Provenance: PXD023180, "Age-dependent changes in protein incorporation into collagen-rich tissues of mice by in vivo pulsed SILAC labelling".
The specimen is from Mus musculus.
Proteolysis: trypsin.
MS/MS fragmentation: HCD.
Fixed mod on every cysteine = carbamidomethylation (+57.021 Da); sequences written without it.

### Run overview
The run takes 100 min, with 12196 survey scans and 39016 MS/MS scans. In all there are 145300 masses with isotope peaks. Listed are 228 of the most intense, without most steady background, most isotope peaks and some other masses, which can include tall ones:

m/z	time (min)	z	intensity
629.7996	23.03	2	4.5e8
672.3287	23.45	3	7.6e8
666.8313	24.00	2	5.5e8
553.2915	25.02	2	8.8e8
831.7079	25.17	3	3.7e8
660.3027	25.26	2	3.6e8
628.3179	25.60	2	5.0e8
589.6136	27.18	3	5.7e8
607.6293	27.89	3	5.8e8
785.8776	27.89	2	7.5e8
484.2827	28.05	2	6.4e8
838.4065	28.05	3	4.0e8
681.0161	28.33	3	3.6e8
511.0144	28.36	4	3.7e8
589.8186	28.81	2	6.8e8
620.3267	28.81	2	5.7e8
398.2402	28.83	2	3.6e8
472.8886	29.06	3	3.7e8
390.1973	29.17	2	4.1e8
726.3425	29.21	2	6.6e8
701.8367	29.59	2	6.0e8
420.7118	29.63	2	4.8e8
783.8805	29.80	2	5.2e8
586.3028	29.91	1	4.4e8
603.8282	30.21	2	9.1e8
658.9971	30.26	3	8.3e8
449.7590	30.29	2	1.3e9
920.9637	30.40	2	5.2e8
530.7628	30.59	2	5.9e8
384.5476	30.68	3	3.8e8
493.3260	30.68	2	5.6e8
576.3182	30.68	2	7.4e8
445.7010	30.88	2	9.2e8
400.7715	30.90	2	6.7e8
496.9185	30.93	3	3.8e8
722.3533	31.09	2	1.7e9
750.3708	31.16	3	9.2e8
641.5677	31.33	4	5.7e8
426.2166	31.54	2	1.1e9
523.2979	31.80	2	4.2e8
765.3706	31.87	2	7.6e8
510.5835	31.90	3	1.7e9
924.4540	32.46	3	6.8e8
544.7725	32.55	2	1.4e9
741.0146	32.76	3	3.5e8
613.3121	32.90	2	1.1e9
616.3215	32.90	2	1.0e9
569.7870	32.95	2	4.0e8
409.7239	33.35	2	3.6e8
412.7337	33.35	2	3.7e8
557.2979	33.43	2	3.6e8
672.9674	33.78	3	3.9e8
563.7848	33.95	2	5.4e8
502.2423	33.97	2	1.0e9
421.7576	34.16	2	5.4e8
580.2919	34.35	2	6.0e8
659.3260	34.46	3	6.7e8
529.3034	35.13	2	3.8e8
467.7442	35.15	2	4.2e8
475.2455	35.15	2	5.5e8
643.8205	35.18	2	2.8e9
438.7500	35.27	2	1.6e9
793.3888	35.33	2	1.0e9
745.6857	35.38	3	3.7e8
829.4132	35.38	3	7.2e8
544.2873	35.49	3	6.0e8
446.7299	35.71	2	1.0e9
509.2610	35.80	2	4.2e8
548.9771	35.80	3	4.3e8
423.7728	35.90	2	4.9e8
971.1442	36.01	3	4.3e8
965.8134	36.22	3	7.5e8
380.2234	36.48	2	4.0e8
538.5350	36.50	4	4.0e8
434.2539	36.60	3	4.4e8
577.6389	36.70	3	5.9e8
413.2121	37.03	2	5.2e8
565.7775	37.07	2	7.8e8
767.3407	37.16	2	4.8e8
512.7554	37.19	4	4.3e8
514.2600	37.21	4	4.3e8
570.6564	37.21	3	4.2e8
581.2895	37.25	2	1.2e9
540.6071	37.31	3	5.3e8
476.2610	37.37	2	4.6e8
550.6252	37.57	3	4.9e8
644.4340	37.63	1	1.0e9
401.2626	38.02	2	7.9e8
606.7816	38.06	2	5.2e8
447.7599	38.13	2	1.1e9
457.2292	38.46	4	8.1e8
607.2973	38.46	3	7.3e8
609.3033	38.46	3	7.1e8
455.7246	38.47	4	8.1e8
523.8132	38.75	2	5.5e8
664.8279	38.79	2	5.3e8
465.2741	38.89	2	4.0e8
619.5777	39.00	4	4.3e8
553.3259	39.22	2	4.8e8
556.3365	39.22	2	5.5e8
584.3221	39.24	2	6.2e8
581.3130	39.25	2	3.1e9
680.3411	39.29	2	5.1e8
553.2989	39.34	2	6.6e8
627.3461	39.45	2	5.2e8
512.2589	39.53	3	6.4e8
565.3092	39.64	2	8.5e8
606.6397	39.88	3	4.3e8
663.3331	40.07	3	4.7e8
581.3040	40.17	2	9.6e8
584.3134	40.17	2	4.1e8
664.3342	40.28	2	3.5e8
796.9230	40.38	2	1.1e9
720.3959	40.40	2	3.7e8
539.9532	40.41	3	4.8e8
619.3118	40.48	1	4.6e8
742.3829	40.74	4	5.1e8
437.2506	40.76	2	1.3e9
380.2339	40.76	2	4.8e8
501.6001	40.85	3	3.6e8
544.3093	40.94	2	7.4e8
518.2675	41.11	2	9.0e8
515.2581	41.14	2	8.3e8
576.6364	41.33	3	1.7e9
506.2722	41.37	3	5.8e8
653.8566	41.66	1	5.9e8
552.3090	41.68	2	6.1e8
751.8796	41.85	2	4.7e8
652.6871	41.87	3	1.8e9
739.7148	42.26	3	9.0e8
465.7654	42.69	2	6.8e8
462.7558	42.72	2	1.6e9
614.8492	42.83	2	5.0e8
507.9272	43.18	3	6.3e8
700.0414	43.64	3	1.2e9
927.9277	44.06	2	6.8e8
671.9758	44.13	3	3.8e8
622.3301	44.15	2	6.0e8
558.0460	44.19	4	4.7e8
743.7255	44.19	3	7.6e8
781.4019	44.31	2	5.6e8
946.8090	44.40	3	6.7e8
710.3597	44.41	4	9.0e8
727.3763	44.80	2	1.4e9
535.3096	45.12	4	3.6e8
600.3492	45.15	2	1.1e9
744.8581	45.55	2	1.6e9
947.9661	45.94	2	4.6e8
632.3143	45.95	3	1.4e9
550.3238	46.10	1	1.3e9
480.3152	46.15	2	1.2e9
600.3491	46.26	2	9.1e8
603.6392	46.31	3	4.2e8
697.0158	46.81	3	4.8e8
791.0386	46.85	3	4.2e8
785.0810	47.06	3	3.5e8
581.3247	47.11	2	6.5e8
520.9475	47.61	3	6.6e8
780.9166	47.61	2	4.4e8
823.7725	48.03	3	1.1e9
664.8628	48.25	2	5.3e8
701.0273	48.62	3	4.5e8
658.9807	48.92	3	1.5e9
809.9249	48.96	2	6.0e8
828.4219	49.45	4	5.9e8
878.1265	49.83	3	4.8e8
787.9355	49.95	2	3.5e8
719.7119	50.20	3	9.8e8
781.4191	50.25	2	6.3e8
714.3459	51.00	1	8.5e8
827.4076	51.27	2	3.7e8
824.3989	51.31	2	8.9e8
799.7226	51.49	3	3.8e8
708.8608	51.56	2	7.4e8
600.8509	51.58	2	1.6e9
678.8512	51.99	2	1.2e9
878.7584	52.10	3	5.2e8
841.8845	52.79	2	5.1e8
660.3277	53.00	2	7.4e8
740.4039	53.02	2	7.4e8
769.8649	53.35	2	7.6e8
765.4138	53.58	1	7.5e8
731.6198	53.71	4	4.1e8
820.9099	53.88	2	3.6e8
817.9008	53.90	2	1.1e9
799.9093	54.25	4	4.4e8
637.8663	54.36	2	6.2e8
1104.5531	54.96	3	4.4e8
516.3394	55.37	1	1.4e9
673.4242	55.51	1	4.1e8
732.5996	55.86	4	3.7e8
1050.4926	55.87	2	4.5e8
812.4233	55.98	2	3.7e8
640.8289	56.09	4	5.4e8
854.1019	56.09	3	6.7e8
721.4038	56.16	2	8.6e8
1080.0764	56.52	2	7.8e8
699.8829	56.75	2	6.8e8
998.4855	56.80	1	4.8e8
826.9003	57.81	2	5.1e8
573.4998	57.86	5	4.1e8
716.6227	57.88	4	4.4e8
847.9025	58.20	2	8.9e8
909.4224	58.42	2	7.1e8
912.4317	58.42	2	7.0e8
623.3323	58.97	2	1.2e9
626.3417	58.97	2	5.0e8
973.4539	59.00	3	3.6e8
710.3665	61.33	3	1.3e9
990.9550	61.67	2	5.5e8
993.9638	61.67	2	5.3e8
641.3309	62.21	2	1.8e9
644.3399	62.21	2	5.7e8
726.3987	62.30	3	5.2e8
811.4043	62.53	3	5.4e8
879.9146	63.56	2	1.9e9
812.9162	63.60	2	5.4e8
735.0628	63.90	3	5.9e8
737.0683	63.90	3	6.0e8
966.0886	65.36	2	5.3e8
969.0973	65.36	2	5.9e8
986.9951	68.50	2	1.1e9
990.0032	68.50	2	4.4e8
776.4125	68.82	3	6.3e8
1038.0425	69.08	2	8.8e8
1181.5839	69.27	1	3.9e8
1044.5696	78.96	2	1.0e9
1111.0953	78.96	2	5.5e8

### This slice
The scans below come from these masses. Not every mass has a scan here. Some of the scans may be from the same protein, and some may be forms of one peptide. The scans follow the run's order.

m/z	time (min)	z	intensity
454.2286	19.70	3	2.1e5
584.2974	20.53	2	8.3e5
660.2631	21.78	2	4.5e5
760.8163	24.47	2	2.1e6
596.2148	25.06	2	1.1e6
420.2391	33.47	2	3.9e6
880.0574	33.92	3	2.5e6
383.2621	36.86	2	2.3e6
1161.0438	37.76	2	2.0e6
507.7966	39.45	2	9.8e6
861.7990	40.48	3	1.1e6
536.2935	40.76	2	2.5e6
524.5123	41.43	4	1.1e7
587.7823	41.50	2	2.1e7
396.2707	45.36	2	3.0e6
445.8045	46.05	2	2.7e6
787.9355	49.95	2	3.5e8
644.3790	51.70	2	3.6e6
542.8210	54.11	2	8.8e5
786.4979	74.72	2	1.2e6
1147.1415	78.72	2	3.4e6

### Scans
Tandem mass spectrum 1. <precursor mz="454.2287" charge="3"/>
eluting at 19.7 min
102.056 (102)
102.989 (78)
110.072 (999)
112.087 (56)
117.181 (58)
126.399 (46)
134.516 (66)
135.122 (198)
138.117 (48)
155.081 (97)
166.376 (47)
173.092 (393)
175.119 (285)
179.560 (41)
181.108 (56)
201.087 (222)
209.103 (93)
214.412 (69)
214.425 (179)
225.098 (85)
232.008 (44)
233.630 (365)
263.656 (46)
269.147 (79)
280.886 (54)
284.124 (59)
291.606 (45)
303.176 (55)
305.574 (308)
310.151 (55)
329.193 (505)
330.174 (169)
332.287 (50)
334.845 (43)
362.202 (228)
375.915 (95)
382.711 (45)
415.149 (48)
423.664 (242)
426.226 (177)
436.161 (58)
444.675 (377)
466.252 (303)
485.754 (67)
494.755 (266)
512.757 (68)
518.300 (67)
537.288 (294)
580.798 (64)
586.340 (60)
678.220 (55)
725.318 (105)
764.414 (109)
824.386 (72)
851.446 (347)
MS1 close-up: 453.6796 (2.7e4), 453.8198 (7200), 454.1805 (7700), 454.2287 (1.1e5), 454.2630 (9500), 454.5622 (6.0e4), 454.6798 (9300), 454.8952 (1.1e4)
Ion assignments:
| m/z | ion |
|---|---|
| 175.12 | y1 +R |
| 329.19 | y3 +GP |
| 466.25 | y4 +H |
| 233.63 | y4++ |
| 537.29 | y5 +A |
| 269.15 | y5++ |
| 764.41 | y8 +GAV |
| 382.71 | y8++ |
| 851.45 | y9 +S |
| 426.23 | y9++ |
| 494.76 | y10++ +H |
| 580.80 | y12++ +TA |
| 201.09 | b2 +AE |
| 725.32 | b8 |
| 824.39 | b9 +V |
| 485.75 | y10-H2O++ |
| 284.12 | b3-H2O |
| 173.09 | a2 |
| 155.08 | int(GP) |
| 181.11 | int(AH-CO) |
| 209.10 | int(AH) |
| 225.10 | int(HS) |
| 310.15 | int(TAH) |
| 102.06 | immonium E |
| 110.07 | immonium H |
| 112.09 | immonium R-NH3 |
Ranking:
  AETAHSGAVAHGPR	99%
From: Collagen alpha-2(XI) chain (Col11a2, Q64739)

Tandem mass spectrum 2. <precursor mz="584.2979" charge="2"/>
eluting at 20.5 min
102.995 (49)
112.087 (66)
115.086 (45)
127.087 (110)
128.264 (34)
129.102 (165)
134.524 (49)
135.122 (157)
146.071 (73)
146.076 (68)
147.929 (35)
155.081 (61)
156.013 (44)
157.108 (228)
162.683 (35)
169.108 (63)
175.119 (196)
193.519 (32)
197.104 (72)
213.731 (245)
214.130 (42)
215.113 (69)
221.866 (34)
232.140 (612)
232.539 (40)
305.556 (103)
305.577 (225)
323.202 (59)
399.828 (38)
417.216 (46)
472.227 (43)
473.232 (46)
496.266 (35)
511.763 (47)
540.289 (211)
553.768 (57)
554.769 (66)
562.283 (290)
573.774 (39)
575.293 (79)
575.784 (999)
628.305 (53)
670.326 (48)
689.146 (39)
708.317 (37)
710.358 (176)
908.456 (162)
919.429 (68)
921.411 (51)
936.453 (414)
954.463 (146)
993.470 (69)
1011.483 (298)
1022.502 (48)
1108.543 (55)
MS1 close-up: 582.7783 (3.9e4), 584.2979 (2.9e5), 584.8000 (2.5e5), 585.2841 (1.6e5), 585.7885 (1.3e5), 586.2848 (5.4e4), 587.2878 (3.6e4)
Ion assignments:
| m/z | ion |
|---|---|
| 175.12 | y1 +R |
| 232.14 | y2 +G |
| 628.31 | y6 |
| 954.46 | y10 |
| 1011.48 | y11 +G |
| 214.13 | b2 +RG |
| 540.29 | b6 |
| 710.36 | b8 +P(ox)G |
| 936.45 | b10 +PE |
| 993.47 | b11 +G |
| 157.11 | y1-H2O |
| 215.11 | y2-NH3 |
| 197.10 | b2-NH3 |
| 919.43 | b10-NH3 |
| 908.46 | a10 |
| 575.29 | precursor-H2O++ |
| 575.78 | precursor-NH3++ |
| 127.09 | int(GP-CO) |
| 155.08 | int(GP) |
| 112.09 | immonium R-NH3 |
Ranking:
  RGPAGTP(ox)GPEGR	75%
From: Collagen alpha-2(XI) chain (Col11a2, Q64739), if the peptide is right

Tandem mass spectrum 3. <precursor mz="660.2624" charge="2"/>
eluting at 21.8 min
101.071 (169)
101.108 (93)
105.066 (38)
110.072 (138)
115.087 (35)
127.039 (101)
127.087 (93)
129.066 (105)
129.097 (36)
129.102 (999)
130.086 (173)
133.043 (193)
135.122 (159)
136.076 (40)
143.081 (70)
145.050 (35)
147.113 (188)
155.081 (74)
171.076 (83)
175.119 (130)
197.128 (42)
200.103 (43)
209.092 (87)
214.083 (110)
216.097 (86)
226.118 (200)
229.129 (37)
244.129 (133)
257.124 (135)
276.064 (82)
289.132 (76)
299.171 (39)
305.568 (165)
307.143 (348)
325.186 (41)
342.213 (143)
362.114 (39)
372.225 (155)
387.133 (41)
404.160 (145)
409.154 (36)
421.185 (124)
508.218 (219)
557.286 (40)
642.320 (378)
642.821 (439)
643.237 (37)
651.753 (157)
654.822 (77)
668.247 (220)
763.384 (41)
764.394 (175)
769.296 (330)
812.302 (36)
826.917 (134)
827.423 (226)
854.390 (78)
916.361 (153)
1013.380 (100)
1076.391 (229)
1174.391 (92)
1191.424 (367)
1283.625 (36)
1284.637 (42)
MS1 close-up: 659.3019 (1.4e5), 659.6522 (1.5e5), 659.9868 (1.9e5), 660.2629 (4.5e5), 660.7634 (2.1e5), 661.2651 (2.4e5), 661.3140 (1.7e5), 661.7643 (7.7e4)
Ion assignments:
| m/z | ion |
|---|---|
| 147.11 | y1 +K |
| 307.14 | y2 +C |
| 421.19 | y3 +N |
| 508.22 | y4 +S |
| 668.25 | y5 +C |
| 769.30 | y6 +T |
| 916.36 | y7 +F |
| 1076.39 | y8 +C |
| 1191.42 | y9 +D |
| 244.13 | b2 +KD |
| 404.16 | b3 +C |
| 812.30 | b6 +FTC |
| 1013.38 | b8 +SN |
| 129.10 | y1-H2O |
| 130.09 | y1-NH3 |
| 289.13 | y2-H2O |
| 1174.39 | y9-NH3 |
| 226.12 | b2-H2O |
| 387.13 | b3-NH3 |
| 101.11 | a1 |
| 651.75 | precursor-NH3++ |
| 362.11 | int(CSN) |
| 409.15 | int(CFT) |
| 133.04 | immonium C(cam) |
Ranking:
  KDCFTCSNCK	99%
From: Four and a half LIM domains protein 1 (Fhl1, P97447)

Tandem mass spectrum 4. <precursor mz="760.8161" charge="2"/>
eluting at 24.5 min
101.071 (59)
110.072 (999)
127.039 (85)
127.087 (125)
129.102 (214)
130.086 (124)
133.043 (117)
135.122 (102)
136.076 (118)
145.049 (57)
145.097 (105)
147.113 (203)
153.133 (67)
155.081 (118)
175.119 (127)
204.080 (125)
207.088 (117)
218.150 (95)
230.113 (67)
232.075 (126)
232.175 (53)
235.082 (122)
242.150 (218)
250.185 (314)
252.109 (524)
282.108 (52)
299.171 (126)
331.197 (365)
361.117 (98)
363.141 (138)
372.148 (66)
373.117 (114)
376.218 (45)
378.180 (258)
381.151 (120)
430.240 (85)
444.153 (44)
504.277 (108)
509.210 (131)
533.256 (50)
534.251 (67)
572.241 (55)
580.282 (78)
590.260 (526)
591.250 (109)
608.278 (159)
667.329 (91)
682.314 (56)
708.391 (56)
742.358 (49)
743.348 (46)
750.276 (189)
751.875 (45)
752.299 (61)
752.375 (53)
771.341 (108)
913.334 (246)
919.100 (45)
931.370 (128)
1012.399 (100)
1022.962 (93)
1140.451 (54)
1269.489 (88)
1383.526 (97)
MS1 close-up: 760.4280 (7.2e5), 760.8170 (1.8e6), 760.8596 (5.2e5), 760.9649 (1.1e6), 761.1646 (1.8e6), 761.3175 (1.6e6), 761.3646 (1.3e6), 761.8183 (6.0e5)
Ion assignments:
| m/z | ion |
|---|---|
| 147.11 | y1 +K |
| 218.15 | y2 +A |
| 378.18 | y3 +C |
| 590.26 | y5 +PD |
| 252.11 | b2 +HN |
| 381.15 | b3 +E |
| 509.21 | b4 +Q |
| 608.28 | b5 +V |
| 771.34 | b6 +Y |
| 931.37 | b7 +C |
| 129.10 | y1-H2O |
| 130.09 | y1-NH3 |
| 235.08 | b2-NH3 |
| 363.14 | b3-H2O |
| 591.25 | b5-NH3 |
| 580.28 | a5 |
| 743.35 | a6 |
| 752.30 | precursor-NH3++ |
| 204.08 | int(CA-CO) |
| 232.08 | int(CA) |
| 373.12 | int(CPD) |
| 444.15 | int(PDCA) |
| 101.07 | immonium Q |
| 110.07 | immonium H |
| 133.04 | immonium C(cam) |
| 136.08 | immonium Y |
Ranking:
  HNEQVYCPDCAK	99%
From: Four and a half LIM domains protein 1 (Fhl1, P97447)

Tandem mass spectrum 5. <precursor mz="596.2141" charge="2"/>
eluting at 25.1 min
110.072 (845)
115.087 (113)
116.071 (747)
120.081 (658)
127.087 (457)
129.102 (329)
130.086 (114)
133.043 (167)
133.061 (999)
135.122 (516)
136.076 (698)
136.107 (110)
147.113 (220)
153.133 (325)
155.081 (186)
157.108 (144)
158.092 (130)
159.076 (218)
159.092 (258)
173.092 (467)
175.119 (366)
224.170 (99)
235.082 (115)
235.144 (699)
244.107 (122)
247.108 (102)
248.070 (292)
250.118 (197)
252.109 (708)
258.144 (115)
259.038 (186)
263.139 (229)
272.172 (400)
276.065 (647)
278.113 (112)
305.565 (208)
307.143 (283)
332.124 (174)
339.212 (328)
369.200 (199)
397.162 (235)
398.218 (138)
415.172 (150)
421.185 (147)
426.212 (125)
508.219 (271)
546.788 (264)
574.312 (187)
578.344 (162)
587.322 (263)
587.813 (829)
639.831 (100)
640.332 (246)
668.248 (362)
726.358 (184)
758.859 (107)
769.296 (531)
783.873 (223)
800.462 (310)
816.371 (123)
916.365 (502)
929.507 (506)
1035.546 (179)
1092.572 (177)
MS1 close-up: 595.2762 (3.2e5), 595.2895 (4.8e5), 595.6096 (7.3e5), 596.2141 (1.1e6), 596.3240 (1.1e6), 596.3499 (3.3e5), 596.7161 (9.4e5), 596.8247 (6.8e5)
Relative to scan 3, the neutral mass is about 128.10 Da lighter. The peaks in common include scan 3's y1, y2, y3, y4, y5, y6 and y7. Shifted by that mass: that scan's b3 to 276.07 (b2 here).
Ion assignments:
| m/z | ion |
|---|---|
| 147.11 | y1 +K |
| 307.14 | y2 +C |
| 421.19 | y3 +N |
| 508.22 | y4 +S |
| 668.25 | y5 +C |
| 769.30 | y6 +T |
| 916.37 | y7 +F |
| 276.07 | b2 +DC |
| 129.10 | y1-H2O |
| 130.09 | y1-NH3 |
| 248.07 | a2 |
| 120.08 | immonium F |
| 133.04 | immonium C(cam) |
Ranking:
  DCFTCSNCK	99%
From: Four and a half LIM domains protein 1 (Fhl1, P97447)

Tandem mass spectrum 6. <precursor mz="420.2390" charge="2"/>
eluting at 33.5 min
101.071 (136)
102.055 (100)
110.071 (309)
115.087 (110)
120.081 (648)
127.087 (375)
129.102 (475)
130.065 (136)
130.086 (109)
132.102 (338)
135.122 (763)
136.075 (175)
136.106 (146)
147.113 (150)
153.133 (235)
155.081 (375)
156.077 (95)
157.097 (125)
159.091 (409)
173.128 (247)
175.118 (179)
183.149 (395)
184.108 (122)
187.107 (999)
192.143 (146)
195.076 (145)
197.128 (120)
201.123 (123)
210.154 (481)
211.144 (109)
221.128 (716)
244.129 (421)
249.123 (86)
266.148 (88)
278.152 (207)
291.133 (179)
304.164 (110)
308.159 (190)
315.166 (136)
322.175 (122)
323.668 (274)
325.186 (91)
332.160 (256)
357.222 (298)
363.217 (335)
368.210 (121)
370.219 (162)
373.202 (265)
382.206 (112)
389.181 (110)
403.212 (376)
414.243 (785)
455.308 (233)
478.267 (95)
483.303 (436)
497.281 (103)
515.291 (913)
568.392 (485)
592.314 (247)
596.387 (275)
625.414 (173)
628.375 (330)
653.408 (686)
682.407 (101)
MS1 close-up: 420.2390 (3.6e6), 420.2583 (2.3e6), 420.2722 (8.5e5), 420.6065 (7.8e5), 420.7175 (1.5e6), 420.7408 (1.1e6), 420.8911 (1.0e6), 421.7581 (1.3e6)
Ion assignments:
| m/z | ion |
|---|---|
| 153.13 | y1 +K(+6) |
| 210.15 | y2 +G |
| 357.22 | y3 +F |
| 414.24 | y4 +G |
| 515.29 | y5 +T |
| 628.38 | y6 +I |
| 363.22 | y7++ +P |
| 325.19 | b3 +NPI |
| 135.12 | y1-H2O |
| 136.11 | y1-NH3 |
| 192.14 | y2-H2O |
| 497.28 | y5-H2O |
| 195.08 | b2-NH3 |
| 308.16 | b3-NH3 |
| 184.11 | a2 |
| 120.08 | immonium F |
Ranking:
  NPITGFGK(+6)	99%
From: Four and a half LIM domains protein 1 (Fhl1, P97447)

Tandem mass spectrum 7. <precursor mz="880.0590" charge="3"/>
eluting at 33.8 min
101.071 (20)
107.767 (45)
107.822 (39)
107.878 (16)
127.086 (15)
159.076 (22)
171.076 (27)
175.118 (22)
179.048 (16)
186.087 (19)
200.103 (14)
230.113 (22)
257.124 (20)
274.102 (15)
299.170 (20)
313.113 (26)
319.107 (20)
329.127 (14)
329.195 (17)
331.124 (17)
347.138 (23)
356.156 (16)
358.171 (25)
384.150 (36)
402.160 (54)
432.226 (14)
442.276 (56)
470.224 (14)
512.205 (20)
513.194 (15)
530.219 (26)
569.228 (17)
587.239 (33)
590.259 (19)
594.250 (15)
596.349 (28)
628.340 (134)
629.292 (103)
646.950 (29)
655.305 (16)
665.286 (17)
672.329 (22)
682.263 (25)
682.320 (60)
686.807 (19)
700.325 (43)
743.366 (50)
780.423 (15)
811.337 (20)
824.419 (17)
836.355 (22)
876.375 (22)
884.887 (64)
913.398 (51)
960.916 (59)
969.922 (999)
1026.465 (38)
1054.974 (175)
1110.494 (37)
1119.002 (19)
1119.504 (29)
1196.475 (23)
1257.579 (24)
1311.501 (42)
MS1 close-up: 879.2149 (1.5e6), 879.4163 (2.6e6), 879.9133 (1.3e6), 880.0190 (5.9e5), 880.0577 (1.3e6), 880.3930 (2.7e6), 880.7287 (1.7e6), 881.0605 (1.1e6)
Ion assignments:
| m/z | ion |
|---|---|
| 175.12 | y1 +R |
| 329.20 | y3 +GP |
| 442.28 | y4 +I |
| 628.34 | y6 +GE |
| 743.37 | y7 +D |
| 1257.58 | y12 |
| 629.29 | y12++ |
| 686.81 | y13++ +D |
| 836.36 | y16++ +P(ox)GE |
| 884.89 | y17++ +P |
| 913.40 | y18++ +G |
| 969.92 | y19++ +P(ox) |
| 1026.47 | y20++ +L |
| 1054.97 | y21++ +G |
| 1119.00 | y22++ +Q |
| 274.10 | b3 +GDT |
| 331.12 | b4 +G |
| 402.16 | b5 +A |
| 530.22 | b6 +Q |
| 587.24 | b7 +G |
| 700.33 | b8 +L |
| 876.38 | y17-NH3++ |
| 960.92 | y19-H2O++ |
| 1110.49 | y22-NH3++ |
| 313.11 | b4-H2O |
| 384.15 | b5-H2O |
| 512.21 | b6-H2O |
| 513.19 | b6-NH3 |
| 569.23 | b7-H2O |
| 682.32 | b8-H2O |
| 1119.50 | b13-H2O |
| 672.33 | a8 |
| 159.08 | int(TG) |
| 171.08 | int(P(ox)G) |
| 186.09 | int(QG) |
| 200.10 | int(AQ) |
| 230.11 | int(TGA) |
| 257.12 | int(GAQ) |
| 299.17 | int(QGL) |
| 358.17 | int(TGAQ) |
| 101.07 | immonium Q |
Ranking:
  GDTGAQGLP(ox)GPP(ox)GEDGERGDDGEIGPR	75%
From: Collagen alpha-2(XI) chain (Col11a2, Q64739), if the peptide is right

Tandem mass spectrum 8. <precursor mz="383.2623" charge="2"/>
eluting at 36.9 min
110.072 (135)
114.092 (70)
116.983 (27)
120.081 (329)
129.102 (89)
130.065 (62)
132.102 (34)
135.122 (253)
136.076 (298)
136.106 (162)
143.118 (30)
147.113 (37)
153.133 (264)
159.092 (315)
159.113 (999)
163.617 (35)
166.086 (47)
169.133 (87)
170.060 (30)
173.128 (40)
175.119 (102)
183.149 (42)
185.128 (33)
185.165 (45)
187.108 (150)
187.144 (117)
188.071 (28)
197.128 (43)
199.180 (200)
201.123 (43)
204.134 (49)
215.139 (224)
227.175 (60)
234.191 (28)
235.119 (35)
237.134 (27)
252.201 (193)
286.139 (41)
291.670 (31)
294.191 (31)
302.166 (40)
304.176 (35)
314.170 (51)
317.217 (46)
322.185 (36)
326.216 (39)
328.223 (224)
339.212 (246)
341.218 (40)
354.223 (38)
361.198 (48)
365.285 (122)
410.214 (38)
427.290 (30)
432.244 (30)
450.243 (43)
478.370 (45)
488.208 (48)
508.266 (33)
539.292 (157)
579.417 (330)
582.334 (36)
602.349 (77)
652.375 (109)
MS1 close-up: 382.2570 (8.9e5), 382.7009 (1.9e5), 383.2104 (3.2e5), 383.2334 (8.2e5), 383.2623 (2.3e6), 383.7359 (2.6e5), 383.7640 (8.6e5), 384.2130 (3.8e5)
Ion assignments:
| m/z | ion |
|---|---|
| 153.13 | y1 +K(+6) |
| 252.20 | y2 +V |
| 365.29 | y3 +L |
| 478.37 | y4 +L |
| 579.42 | y5 +T |
| 187.11 | b2 +SV |
| 135.12 | y1-H2O |
| 136.11 | y1-NH3 |
| 234.19 | y2-H2O |
| 159.11 | a2 |
| 328.22 | int(TLL) |
| 427.29 | int(VTLL) |
Ranking:
  SVTLLVK(+6)	99%
From: T-complex protein 1 subunit zeta (Cct6a, P80317) (or a close relative)

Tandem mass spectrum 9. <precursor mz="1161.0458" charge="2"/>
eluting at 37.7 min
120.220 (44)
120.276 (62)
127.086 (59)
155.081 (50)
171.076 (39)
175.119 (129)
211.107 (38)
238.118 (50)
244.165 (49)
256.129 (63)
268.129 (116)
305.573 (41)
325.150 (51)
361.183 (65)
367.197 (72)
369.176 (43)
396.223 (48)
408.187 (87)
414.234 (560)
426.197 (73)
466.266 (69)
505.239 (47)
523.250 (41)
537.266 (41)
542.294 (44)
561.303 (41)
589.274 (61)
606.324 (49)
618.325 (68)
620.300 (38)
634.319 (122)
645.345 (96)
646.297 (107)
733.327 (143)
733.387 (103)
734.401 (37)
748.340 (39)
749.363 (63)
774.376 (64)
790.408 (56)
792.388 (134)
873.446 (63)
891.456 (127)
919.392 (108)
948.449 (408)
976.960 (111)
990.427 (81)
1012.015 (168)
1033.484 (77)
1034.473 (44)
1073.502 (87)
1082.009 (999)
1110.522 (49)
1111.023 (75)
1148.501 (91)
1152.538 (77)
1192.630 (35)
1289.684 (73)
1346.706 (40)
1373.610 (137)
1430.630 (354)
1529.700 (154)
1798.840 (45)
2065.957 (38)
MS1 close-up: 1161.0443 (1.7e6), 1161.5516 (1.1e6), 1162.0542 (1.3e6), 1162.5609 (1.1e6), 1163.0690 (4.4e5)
Ion assignments:
| m/z | ion |
|---|---|
| 175.12 | y1 +R |
| 361.18 | y3 +GE |
| 589.27 | y5 +PM |
| 646.30 | y6 +G |
| 733.33 | y7 +S |
| 919.39 | y9 +GE |
| 990.43 | y10 +A |
| 1148.50 | y12 +GT |
| 1373.61 | y14 +PQ |
| 1430.63 | y15 +G |
| 1529.70 | y16 +V |
| 1798.84 | y19 +P(ox)GV |
| 948.45 | y20++ +P |
| 976.96 | y21++ +G |
| 2065.96 | y22 +P(ox) |
| 1033.48 | y22++ |
| 1082.01 | y23++ +P |
| 1110.52 | y24++ +G |
| 256.13 | b3 +TGP |
| 369.18 | b4 +P(ox) |
| 426.20 | b5 +G |
| 523.25 | b6 +P |
| 792.39 | b9 +P(ox)GV |
| 891.46 | b10 +V |
| 1073.50 | y23-NH3++ |
| 238.12 | b3-H2O |
| 408.19 | b5-H2O |
| 505.24 | b6-H2O |
| 774.38 | b9-H2O |
| 873.45 | b10-H2O |
| 1152.54 | precursor-NH3++ |
| 127.09 | int(GP-CO) |
| 155.08 | int(GP) |
| 171.08 | int(P(ox)G) |
| 211.11 | int(PP(ox)) |
| 268.13 | int(GPP(ox)) |
| 325.15 | int(GPP(ox)G) |
| 367.20 | int(PP(ox)GV) |
| 466.27 | int(PP(ox)GVV) |
| 537.27 | int(P(ox)GPP(ox)GV) |
| 1111.02 | y24++ 13C |
Ranking:
  TGPP(ox)GPP(ox)GVVGPQGTAGESGPMGER	75%
From: Collagen alpha-2(XI) chain (Col11a2, Q64739), if the peptide is right

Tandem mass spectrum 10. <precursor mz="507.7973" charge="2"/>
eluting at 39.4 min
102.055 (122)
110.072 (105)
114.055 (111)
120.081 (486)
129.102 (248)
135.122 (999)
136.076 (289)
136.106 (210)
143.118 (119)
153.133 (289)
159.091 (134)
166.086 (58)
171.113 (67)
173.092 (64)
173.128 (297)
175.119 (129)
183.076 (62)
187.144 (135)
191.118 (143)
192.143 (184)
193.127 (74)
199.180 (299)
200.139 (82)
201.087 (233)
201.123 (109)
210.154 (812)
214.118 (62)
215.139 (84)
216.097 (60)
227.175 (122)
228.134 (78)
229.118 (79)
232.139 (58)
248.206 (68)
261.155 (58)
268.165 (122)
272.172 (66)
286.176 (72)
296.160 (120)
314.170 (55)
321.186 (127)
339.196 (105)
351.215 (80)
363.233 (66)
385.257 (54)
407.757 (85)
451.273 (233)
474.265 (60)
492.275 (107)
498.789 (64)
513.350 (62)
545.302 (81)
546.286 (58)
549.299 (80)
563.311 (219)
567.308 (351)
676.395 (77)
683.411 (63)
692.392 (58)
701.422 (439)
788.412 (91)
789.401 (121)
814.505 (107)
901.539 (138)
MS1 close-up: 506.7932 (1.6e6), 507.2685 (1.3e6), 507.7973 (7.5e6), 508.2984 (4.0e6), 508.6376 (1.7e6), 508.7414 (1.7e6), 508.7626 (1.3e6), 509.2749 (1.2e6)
Ion assignments:
| m/z | ion |
|---|---|
| 153.13 | y1 +K(+6) |
| 210.15 | y2 +G |
| 339.20 | y3 +E |
| 567.31 | y5 +DL |
| 248.21 | b2 +K(+6)L |
| 563.31 | b5 +EAD |
| 676.40 | b6 +L |
| 135.12 | y1-H2O |
| 136.11 | y1-NH3 |
| 192.14 | y2-H2O |
| 193.13 | y2-NH3 |
| 321.19 | y3-H2O |
| 549.30 | y5-H2O |
| 545.30 | b5-H2O |
| 546.29 | b5-NH3 |
| 788.41 | b7-NH3 |
| 498.79 | precursor-H2O++ |
| 296.16 | int(LEA-H2O) |
| 314.17 | int(LEA) |
| 102.06 | immonium E |
Ranking:
  K(+6)LEADLEGK(+6)	99%
From: Centrosomal protein of 162 kDa (Cep162, Q6ZQ06)

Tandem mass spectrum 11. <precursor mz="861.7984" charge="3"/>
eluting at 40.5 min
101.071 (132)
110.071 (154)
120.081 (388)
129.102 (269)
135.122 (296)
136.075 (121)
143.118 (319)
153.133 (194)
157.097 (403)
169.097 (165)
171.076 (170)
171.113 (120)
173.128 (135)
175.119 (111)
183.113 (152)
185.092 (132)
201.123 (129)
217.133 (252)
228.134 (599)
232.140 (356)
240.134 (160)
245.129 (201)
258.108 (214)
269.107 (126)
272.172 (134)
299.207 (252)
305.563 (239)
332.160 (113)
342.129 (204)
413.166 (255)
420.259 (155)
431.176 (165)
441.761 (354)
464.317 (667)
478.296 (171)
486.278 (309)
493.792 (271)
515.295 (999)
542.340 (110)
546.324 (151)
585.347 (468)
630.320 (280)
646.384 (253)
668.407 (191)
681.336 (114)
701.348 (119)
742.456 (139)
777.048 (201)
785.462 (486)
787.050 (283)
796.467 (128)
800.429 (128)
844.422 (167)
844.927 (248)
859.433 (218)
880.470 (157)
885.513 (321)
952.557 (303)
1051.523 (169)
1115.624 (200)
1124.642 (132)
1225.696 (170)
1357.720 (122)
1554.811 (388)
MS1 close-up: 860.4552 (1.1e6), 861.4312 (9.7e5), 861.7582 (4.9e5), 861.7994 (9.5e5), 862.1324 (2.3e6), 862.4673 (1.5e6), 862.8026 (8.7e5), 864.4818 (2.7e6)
Ion assignments:
| m/z | ion |
|---|---|
| 153.13 | y1 +K(+6) |
| 464.32 | y4 +PTI |
| 668.41 | y6 +GF |
| 796.47 | y7 +Q |
| 952.56 | y9 +GV |
| 1115.62 | y10 +Y |
| 1357.72 | y13 +GGQ |
| 157.10 | b2 +VG |
| 228.13 | b3 +A |
| 844.93 | b17++ |
| 135.12 | y1-H2O |
| 880.47 | b9-H2O |
| 1051.52 | b21-H2O++ |
| 129.10 | a2 |
| 101.07 | immonium Q |
| 110.07 | immonium H |
| 120.08 | immonium F |
| 136.08 | immonium Y |
Ranking:
  VGAVNADK(+6)HQSLGGQYGVQGFPTIK(+6)	90%
From: Protein disulfide-isomerase A6 (Pdia6, Q922R8)

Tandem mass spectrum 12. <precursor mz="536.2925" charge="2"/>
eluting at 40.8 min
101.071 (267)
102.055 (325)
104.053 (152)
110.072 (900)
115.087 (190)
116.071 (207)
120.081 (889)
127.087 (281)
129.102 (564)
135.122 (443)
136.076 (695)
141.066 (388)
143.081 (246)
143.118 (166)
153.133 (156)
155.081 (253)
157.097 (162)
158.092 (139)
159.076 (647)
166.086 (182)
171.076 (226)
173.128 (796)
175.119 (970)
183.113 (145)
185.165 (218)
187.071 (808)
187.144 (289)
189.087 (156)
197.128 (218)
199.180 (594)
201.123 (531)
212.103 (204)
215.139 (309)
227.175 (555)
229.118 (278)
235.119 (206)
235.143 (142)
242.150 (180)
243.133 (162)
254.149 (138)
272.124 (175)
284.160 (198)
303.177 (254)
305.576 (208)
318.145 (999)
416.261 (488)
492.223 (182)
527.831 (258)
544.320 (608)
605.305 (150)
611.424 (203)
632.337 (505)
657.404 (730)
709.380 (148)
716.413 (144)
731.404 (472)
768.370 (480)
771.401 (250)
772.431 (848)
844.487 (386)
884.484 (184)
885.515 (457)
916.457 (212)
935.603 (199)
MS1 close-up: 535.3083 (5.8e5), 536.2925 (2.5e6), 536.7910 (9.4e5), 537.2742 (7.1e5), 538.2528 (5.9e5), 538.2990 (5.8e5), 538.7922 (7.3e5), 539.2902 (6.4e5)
Ion assignments:
| m/z | ion |
|---|---|
| 175.12 | y1 +R |
| 303.18 | y2 +Q |
| 416.26 | y3 +I |
| 544.32 | y4 +Q |
| 657.40 | y5 +L |
| 772.43 | y6 +D |
| 885.52 | y7 +L |
| 187.07 | b2 +GE |
| 158.09 | y1-NH3 |
| 159.08 | a2 |
| 101.07 | immonium Q |
| 102.06 | immonium E |
Ranking:
  GELDLQIQR	99%
From: Coagulation factor XIII A chain (F13a1, Q8BH61)

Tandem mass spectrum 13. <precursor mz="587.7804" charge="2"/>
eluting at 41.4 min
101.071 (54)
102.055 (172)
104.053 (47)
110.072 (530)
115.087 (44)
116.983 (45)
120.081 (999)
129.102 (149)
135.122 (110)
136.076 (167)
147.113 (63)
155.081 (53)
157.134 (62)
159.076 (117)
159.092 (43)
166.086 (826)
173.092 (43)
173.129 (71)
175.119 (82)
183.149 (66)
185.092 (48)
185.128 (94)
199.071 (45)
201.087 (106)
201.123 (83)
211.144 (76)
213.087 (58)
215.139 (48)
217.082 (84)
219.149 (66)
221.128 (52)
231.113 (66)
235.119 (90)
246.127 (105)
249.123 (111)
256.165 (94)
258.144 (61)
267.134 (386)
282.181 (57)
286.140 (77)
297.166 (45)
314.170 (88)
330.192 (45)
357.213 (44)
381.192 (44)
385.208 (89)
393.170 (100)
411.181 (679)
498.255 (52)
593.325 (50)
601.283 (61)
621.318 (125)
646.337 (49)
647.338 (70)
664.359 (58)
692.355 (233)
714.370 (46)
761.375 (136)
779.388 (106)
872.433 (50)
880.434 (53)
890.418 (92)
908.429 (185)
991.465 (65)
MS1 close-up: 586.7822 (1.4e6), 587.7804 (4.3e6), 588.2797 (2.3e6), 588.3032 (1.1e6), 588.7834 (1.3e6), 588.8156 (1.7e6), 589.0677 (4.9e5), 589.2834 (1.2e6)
Ion assignments:
| m/z | ion |
|---|---|
| 166.09 | y1 +F |
| 267.13 | y2 +T |
| 411.18 | b3 +CLH |
| 621.32 | b5 +PL |
| 692.36 | b6 +A |
| 779.39 | b7 +S |
| 908.43 | b8 +E |
| 249.12 | y2-H2O |
| 393.17 | b3-H2O |
| 761.38 | b7-H2O |
| 381.19 | b7-H2O++ |
| 890.42 | b8-H2O |
| 991.47 | b9-H2O |
| 246.13 | a2 |
| 593.33 | a5 |
| 664.36 | a6 |
| 880.43 | a8 |
| 157.13 | int(LA-CO) |
| 159.08 | int(AS) |
| 183.15 | int(PL-CO) |
| 185.13 | int(LA) |
| 199.07 | int(SE-H2O) |
| 211.14 | int(PL) |
| 217.08 | int(SE) |
| 235.12 | int(HP) |
| 282.18 | int(PLA) |
| 498.26 | int(PLASE) |
| 102.06 | immonium E |
| 110.07 | immonium H |
| 120.08 | immonium F |
Ranking:
  CLHPLASETF	99%
From: Four and a half LIM domains protein 1 (Fhl1, P97447)

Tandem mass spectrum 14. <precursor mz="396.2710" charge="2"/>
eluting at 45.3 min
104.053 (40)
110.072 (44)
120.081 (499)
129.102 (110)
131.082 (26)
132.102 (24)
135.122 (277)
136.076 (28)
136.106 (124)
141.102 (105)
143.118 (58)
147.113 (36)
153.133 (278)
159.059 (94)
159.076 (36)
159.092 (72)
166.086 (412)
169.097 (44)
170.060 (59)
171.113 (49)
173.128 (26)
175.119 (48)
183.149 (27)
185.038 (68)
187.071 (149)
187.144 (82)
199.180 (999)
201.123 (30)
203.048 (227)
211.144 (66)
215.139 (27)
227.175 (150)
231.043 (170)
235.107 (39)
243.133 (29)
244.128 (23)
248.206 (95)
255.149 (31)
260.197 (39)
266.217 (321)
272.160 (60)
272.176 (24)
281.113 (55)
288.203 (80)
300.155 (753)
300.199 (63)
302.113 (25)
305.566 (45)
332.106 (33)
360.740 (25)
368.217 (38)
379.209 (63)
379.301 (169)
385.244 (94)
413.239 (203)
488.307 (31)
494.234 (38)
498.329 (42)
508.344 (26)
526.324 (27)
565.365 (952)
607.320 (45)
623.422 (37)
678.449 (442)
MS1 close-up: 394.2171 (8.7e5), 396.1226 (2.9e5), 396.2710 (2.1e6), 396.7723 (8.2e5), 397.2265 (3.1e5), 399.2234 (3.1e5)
Ion assignments:
| m/z | ion |
|---|---|
| 153.13 | y1 +K(+6) |
| 266.22 | y2 +L |
| 379.30 | y3 +L |
| 508.34 | y4 +E |
| 565.37 | y5 +G |
| 678.45 | y6 +I |
| 227.18 | b2 +II |
| 413.24 | b4 +GE |
| 526.32 | b5 +L |
| 135.12 | y1-H2O |
| 136.11 | y1-NH3 |
| 248.21 | y2-H2O |
| 199.18 | a2 |
| 385.24 | a4 |
| 498.33 | a5 |
| 143.12 | int(IG-CO) |
| 159.08 | int(GE-CO) |
| 171.11 | int(IG) |
| 187.07 | int(GE) |
| 215.14 | int(EL-CO) |
| 243.13 | int(EL) |
| 300.16 | int(IGE) |
Ranking:
  IIGELLK(+6)	65%
  LLGELLK(+6)	30%
From: T-complex protein 1 subunit zeta (Cct6a, P80317) (or a close relative)

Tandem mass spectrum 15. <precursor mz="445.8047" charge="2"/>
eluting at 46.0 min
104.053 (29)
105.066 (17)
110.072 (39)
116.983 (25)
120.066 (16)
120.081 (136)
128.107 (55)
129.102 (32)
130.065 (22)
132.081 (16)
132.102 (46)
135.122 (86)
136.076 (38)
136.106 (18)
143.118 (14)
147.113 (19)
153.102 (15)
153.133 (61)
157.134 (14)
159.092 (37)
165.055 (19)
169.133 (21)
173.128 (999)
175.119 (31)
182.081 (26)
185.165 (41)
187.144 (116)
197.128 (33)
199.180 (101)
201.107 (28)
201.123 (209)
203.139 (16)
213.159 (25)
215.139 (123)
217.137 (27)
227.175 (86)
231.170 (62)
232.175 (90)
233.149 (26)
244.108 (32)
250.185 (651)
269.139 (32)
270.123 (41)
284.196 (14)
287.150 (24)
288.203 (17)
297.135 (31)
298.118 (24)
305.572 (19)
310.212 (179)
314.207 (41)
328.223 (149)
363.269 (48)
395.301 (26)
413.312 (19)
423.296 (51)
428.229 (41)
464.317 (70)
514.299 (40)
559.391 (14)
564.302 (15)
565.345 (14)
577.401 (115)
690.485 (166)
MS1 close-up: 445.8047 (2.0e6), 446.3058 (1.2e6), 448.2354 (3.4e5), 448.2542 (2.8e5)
Ion assignments:
| m/z | ion |
|---|---|
| 153.13 | y1 +K(+6) |
| 250.19 | y2 +P |
| 363.27 | y3 +I |
| 464.32 | y4 +T |
| 577.40 | y5 +L |
| 690.49 | y6 +I |
| 201.12 | b2 +SI |
| 314.21 | b3 +I |
| 135.12 | y1-H2O |
| 136.11 | y1-NH3 |
| 232.18 | y2-H2O |
| 559.39 | y5-H2O |
| 173.13 | a2 |
| 187.14 | int(LT-CO) |
| 197.13 | int(LT-H2O) |
| 199.18 | int(II-CO) |
| 215.14 | int(LT) |
| 227.18 | int(II) |
| 310.21 | int(ILT-H2O) |
| 328.22 | int(ILT) |
Ranking:
  SIILTIPK(+6)	99%
From: Coagulation factor XIII A chain (F13a1, Q8BH61)

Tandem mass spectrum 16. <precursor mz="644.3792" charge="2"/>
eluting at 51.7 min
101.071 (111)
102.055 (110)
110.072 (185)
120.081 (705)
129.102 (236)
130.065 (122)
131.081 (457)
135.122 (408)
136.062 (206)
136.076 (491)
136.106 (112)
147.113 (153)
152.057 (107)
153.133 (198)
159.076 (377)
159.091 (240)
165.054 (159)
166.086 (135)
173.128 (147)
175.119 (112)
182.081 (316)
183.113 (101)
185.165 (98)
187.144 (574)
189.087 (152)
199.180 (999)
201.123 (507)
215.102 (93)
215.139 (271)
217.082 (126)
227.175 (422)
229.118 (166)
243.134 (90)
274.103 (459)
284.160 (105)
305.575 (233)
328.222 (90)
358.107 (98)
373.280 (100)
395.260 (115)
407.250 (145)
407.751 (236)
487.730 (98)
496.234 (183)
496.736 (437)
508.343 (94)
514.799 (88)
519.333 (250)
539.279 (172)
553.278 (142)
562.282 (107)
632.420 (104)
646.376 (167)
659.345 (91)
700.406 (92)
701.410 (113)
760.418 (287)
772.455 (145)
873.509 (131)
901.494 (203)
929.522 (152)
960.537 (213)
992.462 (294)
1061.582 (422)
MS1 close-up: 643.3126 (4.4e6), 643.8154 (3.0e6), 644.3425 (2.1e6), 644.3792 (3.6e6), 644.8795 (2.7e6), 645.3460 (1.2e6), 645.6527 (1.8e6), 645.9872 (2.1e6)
Ion assignments:
| m/z | ion |
|---|---|
| 175.12 | y1 +R |
| 760.42 | y6 |
| 873.51 | y7 +L |
| 960.54 | y8 +S |
| 215.14 | b2 +TL |
| 328.22 | b3 +L |
| 187.14 | a2 |
Ranking:
  TLLSLCRVAVR	40%
  LTISLTQLSPSK	20%
From: Ankyrin repeat and SOCS box protein 1 (Asb1, Q9WV74), if the peptide is right

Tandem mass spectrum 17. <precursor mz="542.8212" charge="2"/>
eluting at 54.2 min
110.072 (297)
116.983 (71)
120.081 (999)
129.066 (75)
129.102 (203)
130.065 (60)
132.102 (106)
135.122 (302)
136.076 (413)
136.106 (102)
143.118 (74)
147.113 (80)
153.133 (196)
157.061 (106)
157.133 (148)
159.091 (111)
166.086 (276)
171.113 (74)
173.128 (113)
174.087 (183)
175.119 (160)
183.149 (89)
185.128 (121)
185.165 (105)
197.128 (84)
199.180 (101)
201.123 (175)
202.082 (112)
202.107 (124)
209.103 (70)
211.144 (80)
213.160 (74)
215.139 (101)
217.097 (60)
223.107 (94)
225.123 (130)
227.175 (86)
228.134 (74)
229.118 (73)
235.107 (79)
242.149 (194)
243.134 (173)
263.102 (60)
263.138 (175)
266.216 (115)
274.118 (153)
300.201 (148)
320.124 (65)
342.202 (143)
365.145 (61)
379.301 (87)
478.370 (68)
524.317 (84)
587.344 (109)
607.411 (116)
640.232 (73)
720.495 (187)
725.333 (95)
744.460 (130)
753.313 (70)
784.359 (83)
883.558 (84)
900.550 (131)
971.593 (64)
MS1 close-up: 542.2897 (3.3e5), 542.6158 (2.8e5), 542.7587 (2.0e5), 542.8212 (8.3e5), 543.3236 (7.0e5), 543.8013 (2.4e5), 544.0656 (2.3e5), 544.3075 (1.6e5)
Ion assignments:
| m/z | ion |
|---|---|
| 153.13 | y1 +K(+6) |
| 266.22 | y2 +L |
| 379.30 | y3 +L |
| 478.37 | y4 +V |
| 607.41 | y5 +E |
| 720.50 | y6 +L |
| 883.56 | y7 +Y |
| 202.08 | b2 +NS |
| 365.15 | b3 +Y |
| 135.12 | y1-H2O |
| 136.11 | y1-NH3 |
| 174.09 | a2 |
| 136.08 | immonium Y |
Ranking:
  NSYLEVLLK(+6)	99%
From: Protein disulfide-isomerase A6 (Pdia6, Q922R8)

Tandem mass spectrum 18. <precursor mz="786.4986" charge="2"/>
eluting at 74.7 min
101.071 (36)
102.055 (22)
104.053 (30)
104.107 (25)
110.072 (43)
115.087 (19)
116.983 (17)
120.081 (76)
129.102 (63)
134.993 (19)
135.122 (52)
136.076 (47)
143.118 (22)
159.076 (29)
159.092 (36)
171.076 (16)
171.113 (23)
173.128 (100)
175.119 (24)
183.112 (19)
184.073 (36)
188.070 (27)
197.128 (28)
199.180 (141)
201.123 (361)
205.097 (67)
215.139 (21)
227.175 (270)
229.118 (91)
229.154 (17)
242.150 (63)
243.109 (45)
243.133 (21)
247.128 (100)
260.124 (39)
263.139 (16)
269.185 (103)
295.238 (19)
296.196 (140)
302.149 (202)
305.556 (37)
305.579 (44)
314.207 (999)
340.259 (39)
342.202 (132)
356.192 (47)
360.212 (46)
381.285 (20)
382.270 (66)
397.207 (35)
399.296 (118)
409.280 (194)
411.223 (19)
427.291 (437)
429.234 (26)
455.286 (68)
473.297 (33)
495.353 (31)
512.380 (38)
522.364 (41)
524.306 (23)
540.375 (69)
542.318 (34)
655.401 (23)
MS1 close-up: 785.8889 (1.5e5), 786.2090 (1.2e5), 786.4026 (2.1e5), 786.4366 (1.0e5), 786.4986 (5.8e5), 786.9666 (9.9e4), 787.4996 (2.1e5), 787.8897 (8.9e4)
Ion assignments: nothing assigned
Ranking: unknown

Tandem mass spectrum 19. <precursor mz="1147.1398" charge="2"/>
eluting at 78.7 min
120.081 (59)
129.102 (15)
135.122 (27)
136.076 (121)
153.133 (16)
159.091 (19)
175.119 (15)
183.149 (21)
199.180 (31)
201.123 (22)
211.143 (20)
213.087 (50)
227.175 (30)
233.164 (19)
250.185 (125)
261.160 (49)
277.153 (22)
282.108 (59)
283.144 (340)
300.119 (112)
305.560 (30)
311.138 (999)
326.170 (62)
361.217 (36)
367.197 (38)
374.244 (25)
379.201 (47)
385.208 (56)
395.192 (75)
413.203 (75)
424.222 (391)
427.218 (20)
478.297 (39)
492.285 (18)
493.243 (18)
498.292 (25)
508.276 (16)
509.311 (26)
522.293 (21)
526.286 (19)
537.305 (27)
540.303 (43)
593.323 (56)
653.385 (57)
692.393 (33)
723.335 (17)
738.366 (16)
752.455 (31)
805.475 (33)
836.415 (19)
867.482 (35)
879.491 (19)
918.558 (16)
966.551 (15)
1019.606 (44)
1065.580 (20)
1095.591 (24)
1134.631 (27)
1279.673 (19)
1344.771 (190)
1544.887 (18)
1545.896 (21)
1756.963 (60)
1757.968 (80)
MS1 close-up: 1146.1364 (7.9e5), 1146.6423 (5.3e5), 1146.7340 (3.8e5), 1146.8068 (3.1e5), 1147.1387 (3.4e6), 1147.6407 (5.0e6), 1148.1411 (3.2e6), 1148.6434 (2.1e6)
Ion assignments:
| m/z | ion |
|---|---|
| 153.13 | y1 +K(+6) |
| 250.19 | y2 +P |
| 478.30 | y4 +VE |
| 593.32 | y5 +D |
| 692.39 | y6 +V |
| 805.48 | y7 +L |
| 918.56 | y8 +L |
| 1019.61 | y9 +T |
| 1134.63 | y10 +D |
| 1344.77 | y12 +PL |
| 1544.89 | y14 +SL |
| 1756.96 | y16 +PD |
| 311.14 | b2 +YF |
| 424.22 | b3 +I |
| 537.31 | b4 +L |
| 836.42 | b7 +PDS |
| 135.12 | y1-H2O |
| 361.22 | y3-H2O |
| 283.14 | a2 |
| 509.31 | a4 |
| 183.15 | int(LP-CO) |
| 199.18 | int(IL-CO) |
| 201.12 | int(SL) |
| 211.14 | int(LP) |
| 213.09 | int(PD) |
| 227.18 | int(IL) |
| 233.16 | int(FI-CO) |
| 261.16 | int(FI) |
| 282.11 | int(PDS-H2O) |
| 300.12 | int(PDS) |
| 326.17 | int(LPD) |
| 374.24 | int(FIL) |
| 413.20 | int(LPDS) |
| 427.22 | int(PLDT) |
| 540.30 | int(PLDTL) |
| 653.39 | int(PLDTLL) |
| 120.08 | immonium F |
| 136.08 | immonium Y |
| 1545.90 | y14 13C |
| 1757.97 | y16 13C |
Ranking:
  YFILPDSLPLDTLLVDVEPK(+6)	99%
From: Small nuclear ribonucleoprotein Sm D1 (Snrpd1, P62315)

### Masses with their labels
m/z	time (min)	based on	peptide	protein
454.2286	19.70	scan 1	AETAHSGAVAHGPR	Col11a2
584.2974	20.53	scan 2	RGPAGTP(ox)GPEGR (uncertain)	Col11a2, if the peptide is right
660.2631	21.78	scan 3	KDCFTCSNCK	Fhl1
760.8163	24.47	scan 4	HNEQVYCPDCAK	Fhl1
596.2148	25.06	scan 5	DCFTCSNCK	Fhl1
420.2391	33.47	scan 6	NPITGFGK(+6)	Fhl1
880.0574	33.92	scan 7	GDTGAQGLP(ox)GPP(ox)GEDGERGDDGEIGPR (uncertain)	Col11a2, if the peptide is right
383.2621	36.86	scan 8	SVTLLVK(+6)	Cct6a (or a close relative)
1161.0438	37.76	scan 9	TGPP(ox)GPP(ox)GVVGPQGTAGESGPMGER (uncertain)	Col11a2, if the peptide is right
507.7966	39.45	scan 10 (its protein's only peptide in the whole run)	K(+6)LEADLEGK(+6)	Cep162 (rests on one peptide)
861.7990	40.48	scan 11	VGAVNADK(+6)HQSLGGQYGVQGFPTIK(+6)	Pdia6
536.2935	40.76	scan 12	GELDLQIQR	F13a1
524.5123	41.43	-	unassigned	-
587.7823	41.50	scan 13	CLHPLASETF	Fhl1
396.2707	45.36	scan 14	IIGELLK(+6) (I or L uncertain)	Cct6a (or a close relative)
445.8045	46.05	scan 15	SIILTIPK(+6)	F13a1
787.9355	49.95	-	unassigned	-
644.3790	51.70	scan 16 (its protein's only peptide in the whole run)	TLLSLCRVAVR (only a guess)	Asb1, if the peptide is right (rests on one peptide)
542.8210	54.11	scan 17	NSYLEVLLK(+6)	Pdia6
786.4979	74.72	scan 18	unassigned	-
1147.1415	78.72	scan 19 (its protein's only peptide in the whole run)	YFILPDSLPLDTLLVDVEPK(+6)	Snrpd1 (rests on one peptide)

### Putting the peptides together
- Scans 3, 4, 5, 6 and 13: 5 peptides of Four and a half LIM domains protein 1 (Fhl1, P97447). These scans cover residues 71-80, 124-133, 226-233 and 267-278 of its 280 residues.
- Scans 8 and 14: 2 peptides of T-complex protein 1 subunit zeta (Cct6a, P80317). These scans cover residues 98-104 and 371-377 of its 531 residues. Each could also come from a close relative.
- Scans 11 and 17: 2 peptides of Protein disulfide-isomerase A6 (Pdia6, Q922R8). These scans cover residues 78-102 and 314-322 of its 440 residues.
- Scans 12 and 15: 2 peptides of Coagulation factor XIII A chain (F13a1, Q8BH61). These scans cover residues 625-632 and 720-728 of its 732 residues.